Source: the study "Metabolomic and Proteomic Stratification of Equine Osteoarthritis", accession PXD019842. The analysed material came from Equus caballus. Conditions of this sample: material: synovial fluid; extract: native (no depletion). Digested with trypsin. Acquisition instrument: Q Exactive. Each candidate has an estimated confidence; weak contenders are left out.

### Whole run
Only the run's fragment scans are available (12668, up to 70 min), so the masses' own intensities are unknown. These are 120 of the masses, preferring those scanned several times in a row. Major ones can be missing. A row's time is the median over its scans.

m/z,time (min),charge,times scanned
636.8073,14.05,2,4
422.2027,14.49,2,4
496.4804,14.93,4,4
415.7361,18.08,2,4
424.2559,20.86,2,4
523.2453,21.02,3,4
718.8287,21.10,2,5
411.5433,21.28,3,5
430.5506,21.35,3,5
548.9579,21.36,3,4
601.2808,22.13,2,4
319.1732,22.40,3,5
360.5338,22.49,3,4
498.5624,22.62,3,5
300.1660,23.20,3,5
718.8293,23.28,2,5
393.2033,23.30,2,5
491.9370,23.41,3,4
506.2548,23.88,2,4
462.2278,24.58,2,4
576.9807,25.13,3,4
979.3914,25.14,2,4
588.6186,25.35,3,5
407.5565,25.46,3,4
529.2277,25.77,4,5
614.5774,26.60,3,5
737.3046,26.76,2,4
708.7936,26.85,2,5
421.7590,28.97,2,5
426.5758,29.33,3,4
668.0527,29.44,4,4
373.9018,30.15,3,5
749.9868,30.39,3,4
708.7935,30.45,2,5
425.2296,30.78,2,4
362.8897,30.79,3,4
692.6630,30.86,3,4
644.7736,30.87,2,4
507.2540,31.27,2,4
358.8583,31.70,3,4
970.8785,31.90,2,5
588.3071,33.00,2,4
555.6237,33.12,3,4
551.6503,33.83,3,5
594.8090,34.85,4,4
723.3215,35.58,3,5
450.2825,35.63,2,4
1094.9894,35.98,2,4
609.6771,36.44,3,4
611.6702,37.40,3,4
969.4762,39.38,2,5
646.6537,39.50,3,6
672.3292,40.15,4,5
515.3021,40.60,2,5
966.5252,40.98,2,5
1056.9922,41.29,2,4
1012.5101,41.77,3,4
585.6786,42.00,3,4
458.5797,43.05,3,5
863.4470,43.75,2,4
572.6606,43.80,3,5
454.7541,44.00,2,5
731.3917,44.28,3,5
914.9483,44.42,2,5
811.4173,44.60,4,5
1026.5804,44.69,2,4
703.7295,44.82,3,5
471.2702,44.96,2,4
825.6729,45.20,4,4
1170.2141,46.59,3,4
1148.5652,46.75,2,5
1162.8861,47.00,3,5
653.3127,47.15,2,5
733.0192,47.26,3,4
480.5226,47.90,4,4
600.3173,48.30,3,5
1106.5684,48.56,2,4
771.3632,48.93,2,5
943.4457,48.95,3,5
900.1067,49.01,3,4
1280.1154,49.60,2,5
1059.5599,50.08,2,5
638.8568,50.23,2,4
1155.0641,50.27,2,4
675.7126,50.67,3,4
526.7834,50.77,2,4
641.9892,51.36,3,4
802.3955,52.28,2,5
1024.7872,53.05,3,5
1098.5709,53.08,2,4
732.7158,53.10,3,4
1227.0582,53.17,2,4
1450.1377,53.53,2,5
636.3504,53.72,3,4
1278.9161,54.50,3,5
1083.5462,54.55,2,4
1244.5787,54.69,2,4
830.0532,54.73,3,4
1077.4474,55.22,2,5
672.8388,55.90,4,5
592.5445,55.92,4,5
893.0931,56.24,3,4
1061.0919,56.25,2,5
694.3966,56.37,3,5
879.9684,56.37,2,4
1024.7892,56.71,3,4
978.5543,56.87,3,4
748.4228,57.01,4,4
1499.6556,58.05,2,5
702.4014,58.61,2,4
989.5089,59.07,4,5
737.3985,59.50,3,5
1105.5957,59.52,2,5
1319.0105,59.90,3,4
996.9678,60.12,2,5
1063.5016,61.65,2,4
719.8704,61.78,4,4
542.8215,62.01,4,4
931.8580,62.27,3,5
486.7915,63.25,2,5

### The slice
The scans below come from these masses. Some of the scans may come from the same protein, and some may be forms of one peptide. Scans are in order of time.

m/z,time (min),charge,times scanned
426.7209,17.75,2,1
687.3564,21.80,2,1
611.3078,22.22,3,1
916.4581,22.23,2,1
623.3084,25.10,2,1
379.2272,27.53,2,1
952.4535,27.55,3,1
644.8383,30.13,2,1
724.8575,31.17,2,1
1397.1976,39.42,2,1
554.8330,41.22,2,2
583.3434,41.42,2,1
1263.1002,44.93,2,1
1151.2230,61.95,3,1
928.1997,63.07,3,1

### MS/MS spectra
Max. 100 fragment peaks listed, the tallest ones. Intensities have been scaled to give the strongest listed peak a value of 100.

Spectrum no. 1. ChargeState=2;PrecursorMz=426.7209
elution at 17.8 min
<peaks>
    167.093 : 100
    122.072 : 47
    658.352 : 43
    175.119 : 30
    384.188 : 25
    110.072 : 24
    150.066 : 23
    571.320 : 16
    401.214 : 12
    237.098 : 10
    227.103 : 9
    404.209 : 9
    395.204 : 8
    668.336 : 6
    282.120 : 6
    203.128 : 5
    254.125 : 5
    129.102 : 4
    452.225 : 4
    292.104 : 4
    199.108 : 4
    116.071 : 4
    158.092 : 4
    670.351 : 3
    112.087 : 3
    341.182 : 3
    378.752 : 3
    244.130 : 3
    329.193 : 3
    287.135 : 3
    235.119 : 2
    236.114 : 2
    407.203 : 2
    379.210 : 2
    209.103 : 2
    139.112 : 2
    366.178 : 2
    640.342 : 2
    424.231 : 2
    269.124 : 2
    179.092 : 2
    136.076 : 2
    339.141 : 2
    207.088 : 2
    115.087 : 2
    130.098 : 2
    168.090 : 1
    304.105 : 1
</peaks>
Call: H[Carbamidomethyl]SGIPER (0.60); else [Carbamidomethyl]-HSGIPER (0.30)
The site of the modification is ambiguous.
Protein: Immmunoglobulin lambda light chain variable region (IGL, A0A0A1E3W9)
Peak labels (top candidate): immonium H 110.072; immonium R-17 112.087; y1-17 158.092; a1 167.093; y1 175.119; internal PE-28 199.108; internal PE 227.103; a2 254.125; b2 282.120; y2-17 287.135; b3 339.141; y3-17 384.188; y3 401.214; a4 424.231; b4 452.225; y5 571.320; y6-18 640.342; y6 658.352

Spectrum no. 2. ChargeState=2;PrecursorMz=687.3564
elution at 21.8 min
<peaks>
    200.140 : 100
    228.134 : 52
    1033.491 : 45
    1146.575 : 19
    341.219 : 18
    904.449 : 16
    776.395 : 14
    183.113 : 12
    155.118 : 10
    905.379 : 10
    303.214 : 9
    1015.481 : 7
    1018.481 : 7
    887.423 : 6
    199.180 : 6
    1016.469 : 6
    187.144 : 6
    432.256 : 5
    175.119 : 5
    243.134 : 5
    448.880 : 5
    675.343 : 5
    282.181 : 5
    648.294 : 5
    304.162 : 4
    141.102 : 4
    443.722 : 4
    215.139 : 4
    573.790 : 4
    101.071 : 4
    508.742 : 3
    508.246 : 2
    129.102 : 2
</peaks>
Call: NLIEQTNEERK (0.99)
Protein: Clusterin (CLU, Q29482)
Peak labels: immonium Q 101.071; y1-18 129.102; a2 200.140; internal IE-28 215.139; b2 228.134; internal IE 243.134; y2 303.214; b3 341.219; y3 432.256; y7-18^2 443.722; y8-18^2 508.246; y9^2 573.790; y5 675.343; y6 776.395; y7-17 887.423; y7 904.449; y8-18 1015.481; y8-17 1016.469; y8 1033.491; y9 1146.575

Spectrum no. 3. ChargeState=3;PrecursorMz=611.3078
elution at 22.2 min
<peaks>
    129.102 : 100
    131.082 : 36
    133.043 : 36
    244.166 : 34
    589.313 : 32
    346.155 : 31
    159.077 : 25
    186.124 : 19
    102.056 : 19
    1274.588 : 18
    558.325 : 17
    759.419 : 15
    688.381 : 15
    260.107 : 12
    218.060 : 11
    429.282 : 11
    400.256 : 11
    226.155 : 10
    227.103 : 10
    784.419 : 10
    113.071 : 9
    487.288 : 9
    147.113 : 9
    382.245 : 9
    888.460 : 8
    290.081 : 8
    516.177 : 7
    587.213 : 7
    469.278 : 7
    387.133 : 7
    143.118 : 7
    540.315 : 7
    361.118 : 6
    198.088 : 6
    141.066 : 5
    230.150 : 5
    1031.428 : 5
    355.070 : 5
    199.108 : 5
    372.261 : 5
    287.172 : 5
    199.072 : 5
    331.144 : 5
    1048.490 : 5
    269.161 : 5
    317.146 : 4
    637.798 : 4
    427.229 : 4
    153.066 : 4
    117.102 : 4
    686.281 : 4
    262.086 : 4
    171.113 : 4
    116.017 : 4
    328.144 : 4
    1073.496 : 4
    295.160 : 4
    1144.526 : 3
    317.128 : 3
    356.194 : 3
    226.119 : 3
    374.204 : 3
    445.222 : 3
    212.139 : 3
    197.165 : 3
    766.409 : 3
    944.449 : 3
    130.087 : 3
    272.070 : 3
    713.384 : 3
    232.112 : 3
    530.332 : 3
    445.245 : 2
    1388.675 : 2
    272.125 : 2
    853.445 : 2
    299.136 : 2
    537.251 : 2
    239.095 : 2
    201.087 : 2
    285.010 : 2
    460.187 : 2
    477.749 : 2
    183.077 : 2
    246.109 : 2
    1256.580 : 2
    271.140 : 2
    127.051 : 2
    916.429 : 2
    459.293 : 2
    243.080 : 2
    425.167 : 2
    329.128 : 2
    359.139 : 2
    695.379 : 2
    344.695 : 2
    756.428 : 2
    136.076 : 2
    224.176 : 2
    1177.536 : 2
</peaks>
Call: ASGTKLPEC[Carbamidomethyl]EAVC[Carbamidomethyl]GKPK (0.99)
Protein: Haptoglobin (LOC100067869, F6XWM5)
Peak labels: immonium E 102.056; y1-18 129.102; y1-17 130.087; a2 131.082; immonium C(cam) 133.043; b2-18 141.066; y1 147.113; b2 159.077; b3-18 198.088; y2-18 226.155; y2 244.166; internal SGT 246.109; internal GTK-18 269.161; internal GTK 287.172; y5^2 295.160; b4-18 299.136; internal VC[Carbamidomethyl]G 317.128; b4 317.146; internal AVC[Carbamidomethyl] 331.144; y6^2 344.695; internal C[Carbamidomethyl]GK 346.155; internal C[Carbamidomethyl]EA 361.118; y3 372.261; internal SGTK 374.204; internal PEC[Carbamidomethyl] 387.133; internal GTKL 400.256; b5-18 427.229; y4 429.282; internal VC[Carbamidomethyl]GK 445.222; b5 445.245; internal C[Carbamidomethyl]EAV 460.187; internal PEC[Carbamidomethyl]E 516.177; a6 530.332; b10^2 537.251; b6-18 540.315; b6 558.325; internal PEC[Carbamidomethyl]EA 587.213; y5 589.313; y11^2 637.798; internal PEC[Carbamidomethyl]EAV 686.281; y6 688.381; a8 756.428; y7 759.419; b8-18 766.409; b8 784.419; y8 888.460; b9 944.449; y9 1048.490; b10 1073.496; b11 1144.526; y10 1177.536; y11-18 1256.580; y11 1274.588

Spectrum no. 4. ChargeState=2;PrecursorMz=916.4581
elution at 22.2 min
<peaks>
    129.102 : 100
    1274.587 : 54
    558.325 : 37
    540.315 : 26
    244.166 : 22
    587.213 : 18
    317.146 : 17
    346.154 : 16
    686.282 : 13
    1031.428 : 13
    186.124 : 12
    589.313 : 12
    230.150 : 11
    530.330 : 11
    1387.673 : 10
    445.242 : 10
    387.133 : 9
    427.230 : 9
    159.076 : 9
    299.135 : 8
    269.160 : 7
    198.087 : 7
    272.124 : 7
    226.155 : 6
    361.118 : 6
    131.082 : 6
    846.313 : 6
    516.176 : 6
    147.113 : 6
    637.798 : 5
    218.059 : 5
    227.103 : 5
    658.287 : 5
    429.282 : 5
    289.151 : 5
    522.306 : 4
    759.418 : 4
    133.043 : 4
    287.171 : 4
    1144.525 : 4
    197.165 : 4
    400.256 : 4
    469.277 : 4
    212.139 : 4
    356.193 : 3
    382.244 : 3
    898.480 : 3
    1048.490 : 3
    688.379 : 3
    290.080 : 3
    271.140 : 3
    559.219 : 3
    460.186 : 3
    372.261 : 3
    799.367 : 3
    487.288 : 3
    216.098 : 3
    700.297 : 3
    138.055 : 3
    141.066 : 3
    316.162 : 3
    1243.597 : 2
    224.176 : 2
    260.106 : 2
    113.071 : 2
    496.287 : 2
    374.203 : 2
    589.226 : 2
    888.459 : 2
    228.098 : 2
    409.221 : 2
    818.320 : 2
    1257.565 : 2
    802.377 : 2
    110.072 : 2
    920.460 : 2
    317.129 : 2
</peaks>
Same neutral mass as scan 3, in a different charge state and at about the same time. The peaks in common include scan 3's y4, y5, y6, y7, y8, y9, y11 and y11^2.
Call: ASGTKLPEC[Carbamidomethyl]EAVC[Carbamidomethyl]GKPK (0.99)
Protein: Haptoglobin (LOC100067869, F6XWM5)
Peak labels: y1-18 129.102; a2 131.082; immonium C(cam) 133.043; b2-18 141.066; y1 147.113; b2 159.076; internal GK 186.124; b3-18 198.087; internal TK-18 212.139; b3 216.098; internal C[Carbamidomethyl]G 218.059; y2-18 226.155; internal PE 227.103; internal TK 230.150; y2 244.166; internal VC[Carbamidomethyl] 260.106; internal GTK-18 269.160; internal GTK 287.171; a4 289.151; internal EC[Carbamidomethyl] 290.080; b4-18 299.135; internal VC[Carbamidomethyl]G 317.129; b4 317.146; internal C[Carbamidomethyl]GK 346.154; internal C[Carbamidomethyl]EA 361.118; y3 372.261; internal SGTK 374.203; internal PEC[Carbamidomethyl] 387.133; internal GTKL 400.256; b5-18 427.230; y4 429.282; b5 445.242; internal C[Carbamidomethyl]EAV 460.186; internal PEC[Carbamidomethyl]E 516.176; a6 530.330; b6-18 540.315; b6 558.325; internal PEC[Carbamidomethyl]EA 587.213; y5 589.313; y11^2 637.798; internal PEC[Carbamidomethyl]EAV 686.282; y6 688.379; y7 759.418; y8 888.459; y9 1048.490; b11 1144.525; b12 1243.597; y11-17 1257.565; y11 1274.587; y12 1387.673

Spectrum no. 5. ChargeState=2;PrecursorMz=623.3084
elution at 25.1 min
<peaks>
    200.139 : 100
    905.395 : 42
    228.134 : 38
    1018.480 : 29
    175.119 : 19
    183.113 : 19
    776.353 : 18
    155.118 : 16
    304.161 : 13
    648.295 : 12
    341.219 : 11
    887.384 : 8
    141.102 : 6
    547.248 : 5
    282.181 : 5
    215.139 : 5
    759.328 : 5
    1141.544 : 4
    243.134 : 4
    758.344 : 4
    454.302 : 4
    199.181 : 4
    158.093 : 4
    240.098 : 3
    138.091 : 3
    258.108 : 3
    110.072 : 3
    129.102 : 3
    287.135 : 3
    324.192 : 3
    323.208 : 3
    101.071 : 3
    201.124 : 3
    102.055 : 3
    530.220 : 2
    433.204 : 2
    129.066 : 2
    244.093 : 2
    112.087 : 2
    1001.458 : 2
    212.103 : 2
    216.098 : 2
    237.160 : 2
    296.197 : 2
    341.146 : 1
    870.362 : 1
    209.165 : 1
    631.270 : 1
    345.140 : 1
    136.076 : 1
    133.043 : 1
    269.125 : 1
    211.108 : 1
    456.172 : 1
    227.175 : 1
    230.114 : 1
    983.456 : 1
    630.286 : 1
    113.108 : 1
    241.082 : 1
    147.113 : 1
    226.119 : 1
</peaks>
Against scan 2, the neutral mass is about 128.10 Da lighter. Recurring here: scan 2's b2 and b3. Moved by the same mass: scan 2's y2 to 175.119 (y1 here), y3 to 304.161 (y2 here), y5 to 547.248 (y4 here), y6 to 648.295 (y5 here), y7 to 776.353 (y6 here).
Call: NLIEQTNEER (0.99)
Protein: Clusterin (CLU, Q29482)
Peak labels: immonium Q 101.071; immonium E 102.055; immonium R-17 112.087; y1-17 158.093; y1 175.119; internal LI-28 199.181; a2 200.139; b2-17 211.108; internal QT-18 212.103; internal IE-28 215.139; internal TN 216.098; internal LI 227.175; b2 228.134; internal QT 230.114; internal EQ-18 240.098; internal IE 243.134; internal NE 244.093; internal EQ 258.108; y2-17 287.135; y2 304.161; b3-18 323.208; b3-17 324.192; b3 341.219; internal TNE 345.140; y3 433.204; y4-17 530.220; y4 547.248; y5-18 630.286; y5-17 631.270; y5 648.295; y6-18 758.344; y6-17 759.328; y6 776.353; y7-18 887.384; y7 905.395; y8-17 1001.458; y8 1018.480

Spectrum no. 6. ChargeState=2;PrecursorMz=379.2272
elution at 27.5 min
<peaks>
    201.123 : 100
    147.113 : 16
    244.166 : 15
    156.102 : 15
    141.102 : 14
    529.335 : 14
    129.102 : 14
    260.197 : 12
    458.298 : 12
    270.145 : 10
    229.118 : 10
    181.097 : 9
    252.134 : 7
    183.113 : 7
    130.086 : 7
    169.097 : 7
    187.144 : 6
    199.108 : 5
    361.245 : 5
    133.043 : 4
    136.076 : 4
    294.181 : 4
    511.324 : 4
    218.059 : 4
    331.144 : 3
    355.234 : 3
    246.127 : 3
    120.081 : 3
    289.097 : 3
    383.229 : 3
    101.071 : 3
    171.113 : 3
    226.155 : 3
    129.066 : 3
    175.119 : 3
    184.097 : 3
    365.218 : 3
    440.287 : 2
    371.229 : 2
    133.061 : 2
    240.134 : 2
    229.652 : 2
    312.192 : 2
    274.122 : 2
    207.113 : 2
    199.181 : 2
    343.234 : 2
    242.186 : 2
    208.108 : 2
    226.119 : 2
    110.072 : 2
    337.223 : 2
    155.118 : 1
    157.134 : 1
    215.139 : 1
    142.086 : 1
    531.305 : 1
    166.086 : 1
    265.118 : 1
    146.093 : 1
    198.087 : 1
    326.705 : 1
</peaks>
Call: DIAPTLK (0.90)
Protein: Haptoglobin (LOC100067869, F6XWM5)
Peak labels: y1-18 129.102; y1-17 130.086; internal AP-28 141.102; y1 147.113; internal AP 169.097; internal PT-28 171.113; internal PT-18 181.097; internal TL-28 187.144; internal PT 199.108; a2 201.123; internal TL 215.139; b2 229.118; y4^2 229.652; y2-18 242.186; internal APT-18 252.134; y2 260.197; internal APT 270.145; internal PTL-18 294.181; internal PTL 312.192; y3-18 343.234; y3 361.245; internal IAPT 383.229; y4-18 440.287; y4 458.298; y5-18 511.324; y5 529.335

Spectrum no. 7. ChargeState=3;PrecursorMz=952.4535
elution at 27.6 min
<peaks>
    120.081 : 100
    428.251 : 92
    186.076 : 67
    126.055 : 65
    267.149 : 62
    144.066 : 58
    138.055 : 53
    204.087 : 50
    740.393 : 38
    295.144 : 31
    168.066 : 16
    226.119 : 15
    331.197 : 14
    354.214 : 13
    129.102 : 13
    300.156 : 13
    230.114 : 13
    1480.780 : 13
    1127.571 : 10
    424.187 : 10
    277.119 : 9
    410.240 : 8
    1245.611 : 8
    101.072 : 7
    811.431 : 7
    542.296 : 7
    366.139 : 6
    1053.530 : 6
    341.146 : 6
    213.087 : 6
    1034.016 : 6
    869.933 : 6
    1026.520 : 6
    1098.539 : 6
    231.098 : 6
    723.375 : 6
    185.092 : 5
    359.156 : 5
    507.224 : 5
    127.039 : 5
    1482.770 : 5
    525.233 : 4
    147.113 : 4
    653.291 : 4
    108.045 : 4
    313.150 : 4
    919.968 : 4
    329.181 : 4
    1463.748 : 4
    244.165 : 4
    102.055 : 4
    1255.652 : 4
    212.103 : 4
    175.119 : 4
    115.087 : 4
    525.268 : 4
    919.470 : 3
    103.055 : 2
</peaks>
Call: FFETQVEEPQKTNTAPTNPPSK plus O-linked sugar of composition HexNAc1Hex1 (+365.132 Da), site not determined (0.90)
Protein: Fetuin B (FETUB, F6RRV1)
Peak labels: immonium Q 101.072; immonium E 102.055; immonium F 120.081; y1-18 129.102; oxonium HexNAc fragment 138.055; oxonium HexNAc fragment 144.066; y1 147.113; oxonium HexNAc-2H2O 168.066; internal PS 185.092; oxonium HexNAc-H2O 186.076; oxonium HexNAc 204.087; internal NP 212.103; internal ET-18 213.087; internal PQ 226.119; internal TQ 230.114; internal ET 231.098; a2 267.149; internal FE 277.119; b2 295.144; internal PTN 313.150; internal TQV 329.181; y3 331.197; internal ETQ-18 341.146; internal PQK 354.214; internal ETQ 359.156; oxonium HexHexNAc 366.139; y4-18 410.240; b3 424.187; y4 428.251; b4-18 507.224; b4 525.233; y5-17 525.268; y5 542.296; b5 653.291; y7-17 723.375; y7 740.393; y8 811.431; y16^2 869.933; y17^2 919.470; y17^2 13C 919.968; y10 1026.520; y19^2 1034.016; y20^2 1098.539; y11 1127.571; Y0^2 1245.611; y12 1255.652; y14-17 1463.748; y14 1480.780

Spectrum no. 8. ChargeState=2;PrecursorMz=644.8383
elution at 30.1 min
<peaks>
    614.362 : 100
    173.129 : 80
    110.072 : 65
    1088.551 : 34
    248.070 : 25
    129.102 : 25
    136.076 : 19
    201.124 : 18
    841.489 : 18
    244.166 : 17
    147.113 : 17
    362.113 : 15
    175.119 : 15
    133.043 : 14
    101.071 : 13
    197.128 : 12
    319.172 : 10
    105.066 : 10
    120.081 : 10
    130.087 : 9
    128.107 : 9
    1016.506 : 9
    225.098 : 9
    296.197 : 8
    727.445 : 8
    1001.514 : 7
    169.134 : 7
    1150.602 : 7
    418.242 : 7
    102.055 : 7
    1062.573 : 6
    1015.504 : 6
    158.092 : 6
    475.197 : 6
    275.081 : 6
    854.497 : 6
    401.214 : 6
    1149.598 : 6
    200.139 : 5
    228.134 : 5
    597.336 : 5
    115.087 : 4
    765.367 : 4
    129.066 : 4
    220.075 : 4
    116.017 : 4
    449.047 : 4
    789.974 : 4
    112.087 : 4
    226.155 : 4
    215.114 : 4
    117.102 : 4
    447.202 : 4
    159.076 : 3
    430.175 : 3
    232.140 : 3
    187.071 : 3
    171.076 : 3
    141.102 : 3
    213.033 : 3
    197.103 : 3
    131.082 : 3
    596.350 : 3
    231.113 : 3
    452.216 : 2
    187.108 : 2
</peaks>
Call: TVSC[Carbamidomethyl]NIPVVSGR (0.99)
Protein: Fibrinogen beta chain (FGB, F6PH38)
Peak labels: immonium R-17 112.087; immonium C(cam) 133.043; y1-17 158.092; internal PV-28 169.134; a2 173.129; y1 175.119; internal VS 187.108; internal PV 197.128; internal NI-28 200.139; b2 201.124; y2-17 215.114; internal SC[Carbamidomethyl]-28 220.075; internal NI 228.134; y2 232.140; internal SC[Carbamidomethyl] 248.070; internal C[Carbamidomethyl]N 275.081; internal PVV 296.197; y3 319.172; internal SC[Carbamidomethyl]N 362.113; y4-17 401.214; y4 418.242; b4-18 430.175; internal SC[Carbamidomethyl]NI 475.197; y6-18 596.350; y6-17 597.336; y6 614.362; y7 727.445; y8 841.489; y9 1001.514; y10 1088.551

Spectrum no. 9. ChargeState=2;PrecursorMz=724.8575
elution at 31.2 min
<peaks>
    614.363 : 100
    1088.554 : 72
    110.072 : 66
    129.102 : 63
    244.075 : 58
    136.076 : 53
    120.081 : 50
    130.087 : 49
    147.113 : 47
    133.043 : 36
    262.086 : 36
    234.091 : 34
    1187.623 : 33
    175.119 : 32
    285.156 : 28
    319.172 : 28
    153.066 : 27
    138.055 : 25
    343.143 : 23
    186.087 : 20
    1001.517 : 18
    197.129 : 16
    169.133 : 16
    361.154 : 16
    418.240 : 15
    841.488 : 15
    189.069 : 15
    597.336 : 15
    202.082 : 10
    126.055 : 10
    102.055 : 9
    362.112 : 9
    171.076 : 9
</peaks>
Compared with scan 8, the neutral mass is about 160.04 Da heavier. The peaks in common include that scan's y1, y3, y4, y6, y8, y9 and y10. Moved by the same mass: that scan's b2 to 361.154 (b3 here).
Call: C[Carbamidomethyl]TVSC[Carbamidomethyl]NIPVVSGR (0.99)
Protein: Fibrinogen beta chain (FGB, F6PH38)
Peak labels: a1 133.043; internal PV-28 169.133; y1 175.119; internal PV 197.129; a2 234.091; b2-18 244.075; b2 262.086; y3 319.172; b3-18 343.143; b3 361.154; internal SC[Carbamidomethyl]N 362.112; y4 418.240; y6-17 597.336; y6 614.363; y8 841.488; y9 1001.517; y10 1088.554; y11 1187.623

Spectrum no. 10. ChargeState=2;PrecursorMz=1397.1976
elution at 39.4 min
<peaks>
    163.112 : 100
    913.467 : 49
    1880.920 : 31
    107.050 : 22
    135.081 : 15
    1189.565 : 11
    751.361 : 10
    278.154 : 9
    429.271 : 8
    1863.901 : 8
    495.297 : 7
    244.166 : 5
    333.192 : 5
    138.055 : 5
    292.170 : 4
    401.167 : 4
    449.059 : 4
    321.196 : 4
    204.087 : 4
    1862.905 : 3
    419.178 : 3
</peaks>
Call: no confident match

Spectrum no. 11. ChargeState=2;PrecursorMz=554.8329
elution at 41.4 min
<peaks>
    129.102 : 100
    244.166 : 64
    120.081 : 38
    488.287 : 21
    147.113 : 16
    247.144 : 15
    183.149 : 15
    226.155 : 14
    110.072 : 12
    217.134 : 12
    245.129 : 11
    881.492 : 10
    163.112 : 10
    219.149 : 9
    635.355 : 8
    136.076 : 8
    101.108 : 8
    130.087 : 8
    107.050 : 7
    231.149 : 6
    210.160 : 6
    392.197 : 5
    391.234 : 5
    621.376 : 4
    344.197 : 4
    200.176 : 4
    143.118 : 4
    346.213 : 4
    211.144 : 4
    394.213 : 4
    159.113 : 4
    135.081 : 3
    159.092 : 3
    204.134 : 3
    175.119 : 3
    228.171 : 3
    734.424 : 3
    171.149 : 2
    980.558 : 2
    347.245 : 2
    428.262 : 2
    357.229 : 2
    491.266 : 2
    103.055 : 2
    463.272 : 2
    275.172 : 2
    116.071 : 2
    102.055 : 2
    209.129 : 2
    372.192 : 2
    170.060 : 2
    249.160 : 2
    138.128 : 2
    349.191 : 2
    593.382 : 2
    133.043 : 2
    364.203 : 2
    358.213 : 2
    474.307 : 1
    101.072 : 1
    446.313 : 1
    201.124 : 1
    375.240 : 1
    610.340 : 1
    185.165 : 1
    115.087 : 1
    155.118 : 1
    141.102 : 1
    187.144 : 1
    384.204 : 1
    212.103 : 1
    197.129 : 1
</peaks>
Call: KVFVFPFPK (0.99)
Protein: Fetuin B (FETUB, F6RRV1)
Peak labels: a1 101.108; immonium F 120.081; y1-18 129.102; y1-17 130.087; y1 147.113; a2 200.176; b2-18 210.160; b2-17 211.144; internal FP-28 217.134; internal VF-28 219.149; y2-18 226.155; b2 228.171; y2 244.166; internal FP 245.129; internal VF 247.144; internal VFP 344.197; internal VFV 346.213; a3 347.245; b3-18 357.229; b3-17 358.213; b3 375.240; y3 391.234; internal FPF 392.197; internal FVF 394.213; a4 446.313; b4 474.307; y4 488.287; internal FVFP 491.266; a5 593.382; b5 621.376; y5 635.355; y6 734.424; y7 881.492; y8 980.558

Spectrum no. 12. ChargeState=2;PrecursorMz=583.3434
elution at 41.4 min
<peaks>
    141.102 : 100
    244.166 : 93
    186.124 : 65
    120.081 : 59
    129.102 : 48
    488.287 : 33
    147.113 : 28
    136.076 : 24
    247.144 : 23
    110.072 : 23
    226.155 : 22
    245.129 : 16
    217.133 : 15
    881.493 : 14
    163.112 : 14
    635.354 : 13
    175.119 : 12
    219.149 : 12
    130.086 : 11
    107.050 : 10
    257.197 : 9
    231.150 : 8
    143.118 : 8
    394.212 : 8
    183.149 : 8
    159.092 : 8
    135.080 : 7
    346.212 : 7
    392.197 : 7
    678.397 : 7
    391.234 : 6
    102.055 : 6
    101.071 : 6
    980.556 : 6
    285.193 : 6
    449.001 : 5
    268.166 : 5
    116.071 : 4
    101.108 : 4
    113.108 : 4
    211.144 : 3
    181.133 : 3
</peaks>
Against scan 11, the neutral mass is about 57.02 Da heavier. Recurring here: scan 11's y1, y2, y3, y4, y5, y7 and y8. Moved by the same mass: scan 11's b2 to 285.193, b5 to 678.397.
Call: [Carbamidomethyl]-KVFVFPFPK (0.55); else K[Carbamidomethyl]VFVFPFPK (0.35)
The site of the modification is ambiguous.
Protein: Fetuin B (FETUB, F6RRV1)
Peak labels (top candidate): immonium K 101.108; immonium F 120.081; y1-18 129.102; y1-17 130.086; y1 147.113; b1 186.124; internal FP-28 217.133; internal VF-28 219.149; y2-18 226.155; y2 244.166; internal FP 245.129; internal VF 247.144; a2 257.197; b2-17 268.166; b2 285.193; internal VFV 346.212; y3 391.234; internal FPF 392.197; internal FVF 394.212; y4 488.287; y5 635.354; b5 678.397; y7 881.493; y8 980.556

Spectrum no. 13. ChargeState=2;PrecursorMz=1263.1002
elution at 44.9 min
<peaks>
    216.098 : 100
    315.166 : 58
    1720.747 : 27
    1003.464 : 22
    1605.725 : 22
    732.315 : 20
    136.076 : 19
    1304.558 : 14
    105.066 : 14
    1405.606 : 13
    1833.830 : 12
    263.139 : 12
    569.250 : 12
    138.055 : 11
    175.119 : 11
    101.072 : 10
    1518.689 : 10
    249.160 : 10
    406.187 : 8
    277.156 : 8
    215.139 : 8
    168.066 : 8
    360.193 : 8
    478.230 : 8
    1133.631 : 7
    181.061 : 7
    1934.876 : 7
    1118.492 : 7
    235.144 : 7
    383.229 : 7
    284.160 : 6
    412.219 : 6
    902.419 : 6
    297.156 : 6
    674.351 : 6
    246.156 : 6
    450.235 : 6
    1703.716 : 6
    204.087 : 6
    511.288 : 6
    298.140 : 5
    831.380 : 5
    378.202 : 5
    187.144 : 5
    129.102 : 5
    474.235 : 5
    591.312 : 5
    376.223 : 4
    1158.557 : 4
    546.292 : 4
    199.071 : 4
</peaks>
Call: SQVYLTLN[Deamidated]SLTGEDTAVYYC[Carbamidomethyl]AR (0.99)
Protein: Immunoglobulin heavy constant mu (IGHM, H9GZQ9)
Peak labels: immonium Q 101.072; immonium Y 136.076; y1 175.119; internal LT-28 187.144; b2-17 199.071; internal LT 215.139; b2 216.098; internal VY-28 235.144; y2 246.156; internal YL-28 249.160; internal VY 263.139; internal YL 277.156; b3-18 297.156; b3-17 298.140; b3 315.166; internal YLT-18 360.193; internal VYL 376.223; internal YLT 378.202; y3 406.187; a4 450.235; b4 478.230; y4 569.250; b5 591.312; b6-18 674.351; y5 732.315; y6 831.380; y7 902.419; y8 1003.464; y9 1118.492; y11 1304.558; y12 1405.606; y13 1518.689; y14 1605.725; y15-17 1703.716; y15 1720.747; y16 1833.830; y17 1934.876

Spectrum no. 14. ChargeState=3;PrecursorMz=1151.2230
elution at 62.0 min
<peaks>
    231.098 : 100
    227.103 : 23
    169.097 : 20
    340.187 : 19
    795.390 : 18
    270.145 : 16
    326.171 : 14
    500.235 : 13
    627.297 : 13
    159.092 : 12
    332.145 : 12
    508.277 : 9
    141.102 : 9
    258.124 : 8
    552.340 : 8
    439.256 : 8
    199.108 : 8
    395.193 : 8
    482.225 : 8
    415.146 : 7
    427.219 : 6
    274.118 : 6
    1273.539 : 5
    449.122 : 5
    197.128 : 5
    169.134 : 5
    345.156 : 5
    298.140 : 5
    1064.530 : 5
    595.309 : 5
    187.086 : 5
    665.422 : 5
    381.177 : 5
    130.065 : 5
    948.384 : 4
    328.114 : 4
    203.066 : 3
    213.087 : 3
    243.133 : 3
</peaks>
Call: AWSWSGDSAPVELLLSDETLPAPELSAEPATPD (0.60)
Protein: Alpha-1-B glycoprotein (A1BG, F6VJR6), if the peptide is right
Peak labels: internal AP-28 141.102; immonium W 159.092; internal AP 169.097; internal PV-28 169.134; internal PV 197.128; internal TP 199.108; internal DS 203.066; y2-18 213.087; internal PE 227.103; y2 231.098; internal EL 243.133; b2 258.124; internal PAT 270.145; internal WS 274.118; internal APE 298.140; internal PVE 326.171; y3 332.145; internal PEL 340.187; b3 345.156; internal PAPE 395.193; internal PELS 427.219; internal PVEL 439.256; y5-18 482.225; y5 500.235; internal PAPEL 508.277; internal PVELL 552.340; internal PAPELS 595.309; internal PELSAE 627.297; internal PVELLL 665.422; b9 948.384; b12 1273.539

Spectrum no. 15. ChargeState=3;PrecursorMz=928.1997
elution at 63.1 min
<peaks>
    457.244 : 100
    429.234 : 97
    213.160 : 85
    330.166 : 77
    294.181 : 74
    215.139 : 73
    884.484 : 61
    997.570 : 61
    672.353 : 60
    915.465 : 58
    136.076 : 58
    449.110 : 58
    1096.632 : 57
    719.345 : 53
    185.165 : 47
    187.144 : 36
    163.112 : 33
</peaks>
Call: ITDVIPHGAINELTVLVLVNTIYFK (0.90)
Protein: Antithrombin-III (SERPINC1, A0A9L0S3J2)
Peak labels: immonium Y 136.076; internal VI-28 185.165; a2 187.144; internal VI 213.160; b2 215.139; y2 294.181; b3 330.166; b4 429.234; y3 457.244; y7 884.484; y8 997.570; y9 1096.632

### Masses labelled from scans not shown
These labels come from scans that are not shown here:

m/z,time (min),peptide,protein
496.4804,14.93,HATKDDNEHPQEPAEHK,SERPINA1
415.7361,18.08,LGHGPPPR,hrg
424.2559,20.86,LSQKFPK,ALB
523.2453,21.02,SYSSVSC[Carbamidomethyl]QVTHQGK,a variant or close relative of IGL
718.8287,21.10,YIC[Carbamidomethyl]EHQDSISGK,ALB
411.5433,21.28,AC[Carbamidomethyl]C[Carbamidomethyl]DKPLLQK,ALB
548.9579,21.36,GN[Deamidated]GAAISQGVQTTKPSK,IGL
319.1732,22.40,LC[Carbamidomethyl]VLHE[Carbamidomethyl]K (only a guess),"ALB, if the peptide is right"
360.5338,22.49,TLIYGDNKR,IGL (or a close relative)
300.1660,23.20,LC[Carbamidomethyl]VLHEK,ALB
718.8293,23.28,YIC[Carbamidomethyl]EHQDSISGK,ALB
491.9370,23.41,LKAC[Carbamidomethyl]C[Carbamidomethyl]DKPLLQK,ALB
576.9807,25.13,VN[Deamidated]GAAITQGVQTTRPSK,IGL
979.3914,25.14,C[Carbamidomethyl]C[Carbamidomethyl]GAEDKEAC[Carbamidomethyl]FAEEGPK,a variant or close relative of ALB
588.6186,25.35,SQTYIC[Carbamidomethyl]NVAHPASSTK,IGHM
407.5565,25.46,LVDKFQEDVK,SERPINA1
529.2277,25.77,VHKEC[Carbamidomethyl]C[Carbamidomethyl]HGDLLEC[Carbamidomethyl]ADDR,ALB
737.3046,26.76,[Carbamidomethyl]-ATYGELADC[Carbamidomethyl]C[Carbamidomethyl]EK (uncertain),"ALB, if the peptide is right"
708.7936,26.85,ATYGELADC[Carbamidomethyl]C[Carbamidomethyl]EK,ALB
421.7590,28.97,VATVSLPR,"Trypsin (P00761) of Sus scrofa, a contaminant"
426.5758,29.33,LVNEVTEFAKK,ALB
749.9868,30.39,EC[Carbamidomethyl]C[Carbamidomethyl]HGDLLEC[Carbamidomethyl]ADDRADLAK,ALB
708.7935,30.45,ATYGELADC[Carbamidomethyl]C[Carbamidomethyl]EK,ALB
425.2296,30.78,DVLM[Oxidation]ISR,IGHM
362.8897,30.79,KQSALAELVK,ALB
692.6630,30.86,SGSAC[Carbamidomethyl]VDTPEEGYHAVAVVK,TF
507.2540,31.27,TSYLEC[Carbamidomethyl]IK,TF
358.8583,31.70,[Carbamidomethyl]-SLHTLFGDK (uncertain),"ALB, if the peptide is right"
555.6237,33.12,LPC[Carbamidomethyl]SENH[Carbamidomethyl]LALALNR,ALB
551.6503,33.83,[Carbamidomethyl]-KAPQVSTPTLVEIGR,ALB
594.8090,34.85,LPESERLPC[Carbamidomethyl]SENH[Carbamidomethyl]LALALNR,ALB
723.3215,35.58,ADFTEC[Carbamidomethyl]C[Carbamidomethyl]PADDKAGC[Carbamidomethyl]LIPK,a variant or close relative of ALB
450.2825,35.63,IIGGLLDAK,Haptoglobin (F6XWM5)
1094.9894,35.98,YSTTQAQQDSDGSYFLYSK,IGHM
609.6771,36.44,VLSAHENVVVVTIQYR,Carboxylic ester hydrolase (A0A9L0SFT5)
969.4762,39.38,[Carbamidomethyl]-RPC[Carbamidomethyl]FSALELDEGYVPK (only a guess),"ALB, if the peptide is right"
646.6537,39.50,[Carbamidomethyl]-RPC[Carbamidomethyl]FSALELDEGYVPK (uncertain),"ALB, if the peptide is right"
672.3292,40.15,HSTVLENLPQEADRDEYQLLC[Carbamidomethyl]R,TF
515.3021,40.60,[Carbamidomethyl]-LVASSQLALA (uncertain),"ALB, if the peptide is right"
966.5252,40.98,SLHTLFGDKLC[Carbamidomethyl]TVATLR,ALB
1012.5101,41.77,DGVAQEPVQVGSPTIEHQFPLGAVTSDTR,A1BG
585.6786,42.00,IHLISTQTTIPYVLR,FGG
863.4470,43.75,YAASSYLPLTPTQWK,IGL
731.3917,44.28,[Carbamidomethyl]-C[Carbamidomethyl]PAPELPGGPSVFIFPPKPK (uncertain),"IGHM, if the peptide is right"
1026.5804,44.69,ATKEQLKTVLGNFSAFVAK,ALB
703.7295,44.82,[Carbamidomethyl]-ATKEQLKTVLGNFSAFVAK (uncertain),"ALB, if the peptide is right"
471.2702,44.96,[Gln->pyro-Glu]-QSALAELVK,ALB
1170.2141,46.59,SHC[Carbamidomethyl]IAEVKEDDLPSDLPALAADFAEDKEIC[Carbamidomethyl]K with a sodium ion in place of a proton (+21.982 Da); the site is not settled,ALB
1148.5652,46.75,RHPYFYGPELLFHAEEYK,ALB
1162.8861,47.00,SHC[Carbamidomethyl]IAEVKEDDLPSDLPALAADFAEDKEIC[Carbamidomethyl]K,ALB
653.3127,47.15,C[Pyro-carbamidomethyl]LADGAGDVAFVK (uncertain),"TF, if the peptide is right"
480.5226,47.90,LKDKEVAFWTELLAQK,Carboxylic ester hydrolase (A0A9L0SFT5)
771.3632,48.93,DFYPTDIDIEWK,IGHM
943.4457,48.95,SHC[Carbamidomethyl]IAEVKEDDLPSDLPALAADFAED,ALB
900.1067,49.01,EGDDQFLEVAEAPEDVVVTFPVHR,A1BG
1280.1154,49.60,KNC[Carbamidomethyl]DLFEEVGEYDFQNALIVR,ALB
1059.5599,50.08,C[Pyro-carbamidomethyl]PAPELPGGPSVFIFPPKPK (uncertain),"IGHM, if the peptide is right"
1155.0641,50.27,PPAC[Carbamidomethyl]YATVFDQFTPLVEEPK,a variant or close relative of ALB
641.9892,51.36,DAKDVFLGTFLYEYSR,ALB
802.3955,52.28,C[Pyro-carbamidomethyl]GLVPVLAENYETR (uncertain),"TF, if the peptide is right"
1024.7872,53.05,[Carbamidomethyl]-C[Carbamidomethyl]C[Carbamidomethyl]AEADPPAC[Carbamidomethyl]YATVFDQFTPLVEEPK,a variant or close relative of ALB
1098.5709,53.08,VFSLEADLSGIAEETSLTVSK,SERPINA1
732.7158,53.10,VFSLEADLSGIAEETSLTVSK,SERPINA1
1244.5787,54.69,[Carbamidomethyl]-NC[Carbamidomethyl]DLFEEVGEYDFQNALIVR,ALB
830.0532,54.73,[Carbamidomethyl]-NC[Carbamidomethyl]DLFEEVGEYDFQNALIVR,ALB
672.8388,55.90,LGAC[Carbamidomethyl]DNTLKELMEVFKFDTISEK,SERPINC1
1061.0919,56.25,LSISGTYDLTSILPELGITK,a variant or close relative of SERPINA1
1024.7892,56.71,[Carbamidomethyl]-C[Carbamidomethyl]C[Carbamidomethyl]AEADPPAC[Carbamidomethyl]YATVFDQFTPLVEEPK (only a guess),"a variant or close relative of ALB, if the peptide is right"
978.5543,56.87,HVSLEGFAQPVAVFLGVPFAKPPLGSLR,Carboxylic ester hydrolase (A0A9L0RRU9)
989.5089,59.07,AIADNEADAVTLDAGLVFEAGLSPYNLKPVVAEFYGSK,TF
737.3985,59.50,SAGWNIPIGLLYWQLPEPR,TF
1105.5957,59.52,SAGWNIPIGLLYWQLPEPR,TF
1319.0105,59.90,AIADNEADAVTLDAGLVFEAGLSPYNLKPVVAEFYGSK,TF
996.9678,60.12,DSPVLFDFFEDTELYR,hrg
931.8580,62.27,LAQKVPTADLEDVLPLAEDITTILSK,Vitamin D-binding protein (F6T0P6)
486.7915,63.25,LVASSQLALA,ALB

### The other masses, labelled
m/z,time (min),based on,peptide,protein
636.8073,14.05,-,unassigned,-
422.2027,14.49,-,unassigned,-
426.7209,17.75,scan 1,H[Carbamidomethyl]SGIPER (site uncertain),IGL
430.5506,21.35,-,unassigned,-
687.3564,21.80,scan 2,NLIEQTNEERK,CLU
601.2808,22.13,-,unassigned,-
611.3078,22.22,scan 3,ASGTKLPEC[Carbamidomethyl]EAVC[Carbamidomethyl]GKPK,Haptoglobin (F6XWM5)
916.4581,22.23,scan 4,ASGTKLPEC[Carbamidomethyl]EAVC[Carbamidomethyl]GKPK,Haptoglobin (F6XWM5)
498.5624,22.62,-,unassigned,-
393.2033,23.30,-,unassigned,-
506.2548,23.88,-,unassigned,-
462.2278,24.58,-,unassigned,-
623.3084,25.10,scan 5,NLIEQTNEER,CLU
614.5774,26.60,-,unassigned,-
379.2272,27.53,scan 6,DIAPTLK,Haptoglobin (F6XWM5)
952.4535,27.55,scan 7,FFETQVEEPQKTNTAPTNPPSK + O-linked sugar of composition HexNAc1Hex1 (+365.132 Da) (site open),FETUB
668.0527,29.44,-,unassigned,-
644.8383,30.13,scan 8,TVSC[Carbamidomethyl]NIPVVSGR,FGB
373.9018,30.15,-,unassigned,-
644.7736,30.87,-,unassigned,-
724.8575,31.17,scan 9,C[Carbamidomethyl]TVSC[Carbamidomethyl]NIPVVSGR,FGB
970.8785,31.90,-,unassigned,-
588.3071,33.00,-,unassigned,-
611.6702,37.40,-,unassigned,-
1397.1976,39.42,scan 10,unassigned,-
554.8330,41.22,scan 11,KVFVFPFPK,FETUB
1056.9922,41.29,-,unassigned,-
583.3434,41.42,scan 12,[Carbamidomethyl]-KVFVFPFPK (site uncertain),FETUB
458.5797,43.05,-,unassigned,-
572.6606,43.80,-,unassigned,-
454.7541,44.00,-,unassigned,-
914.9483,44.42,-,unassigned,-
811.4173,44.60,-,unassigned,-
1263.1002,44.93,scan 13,SQVYLTLN[Deamidated]SLTGEDTAVYYC[Carbamidomethyl]AR,IGHM
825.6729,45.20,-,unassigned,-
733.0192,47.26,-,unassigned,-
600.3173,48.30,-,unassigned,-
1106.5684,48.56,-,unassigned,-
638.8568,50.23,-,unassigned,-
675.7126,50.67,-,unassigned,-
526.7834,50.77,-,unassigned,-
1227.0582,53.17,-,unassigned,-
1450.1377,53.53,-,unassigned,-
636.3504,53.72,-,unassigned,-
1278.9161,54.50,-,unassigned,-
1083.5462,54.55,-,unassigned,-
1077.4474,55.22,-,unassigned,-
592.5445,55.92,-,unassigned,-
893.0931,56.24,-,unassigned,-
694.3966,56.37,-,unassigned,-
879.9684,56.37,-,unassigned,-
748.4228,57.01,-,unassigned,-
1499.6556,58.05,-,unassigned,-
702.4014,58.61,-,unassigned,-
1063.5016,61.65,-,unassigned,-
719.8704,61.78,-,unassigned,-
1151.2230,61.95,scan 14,AWSWSGDSAPVELLLSDETLPAPELSAEPATPD (uncertain),"A1BG, if the peptide is right"
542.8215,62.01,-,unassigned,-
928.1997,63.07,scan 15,ITDVIPHGAINELTVLVLVNTIYFK,SERPINC1

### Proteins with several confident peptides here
- Scans 2 and 5: 2 peptides of Clusterin (CLU, Q29482). These scans cover residues 57-67 of its 449 residues.
- Scans 3, 4 and 6: 2 peptides of Haptoglobin (LOC100067869, F6XWM5). These scans cover residues 97-113 and 176-182 of its 366 residues.
- Scans 7, 11 and 12: 2 peptides of Fetuin B (FETUB, F6RRV1). These scans cover residues 262-283 and 341-349 of its 371 residues.
- Scans 8 and 9: 2 peptides of Fibrinogen beta chain (FGB, F6PH38). These scans cover residues 231-243 of its 495 residues.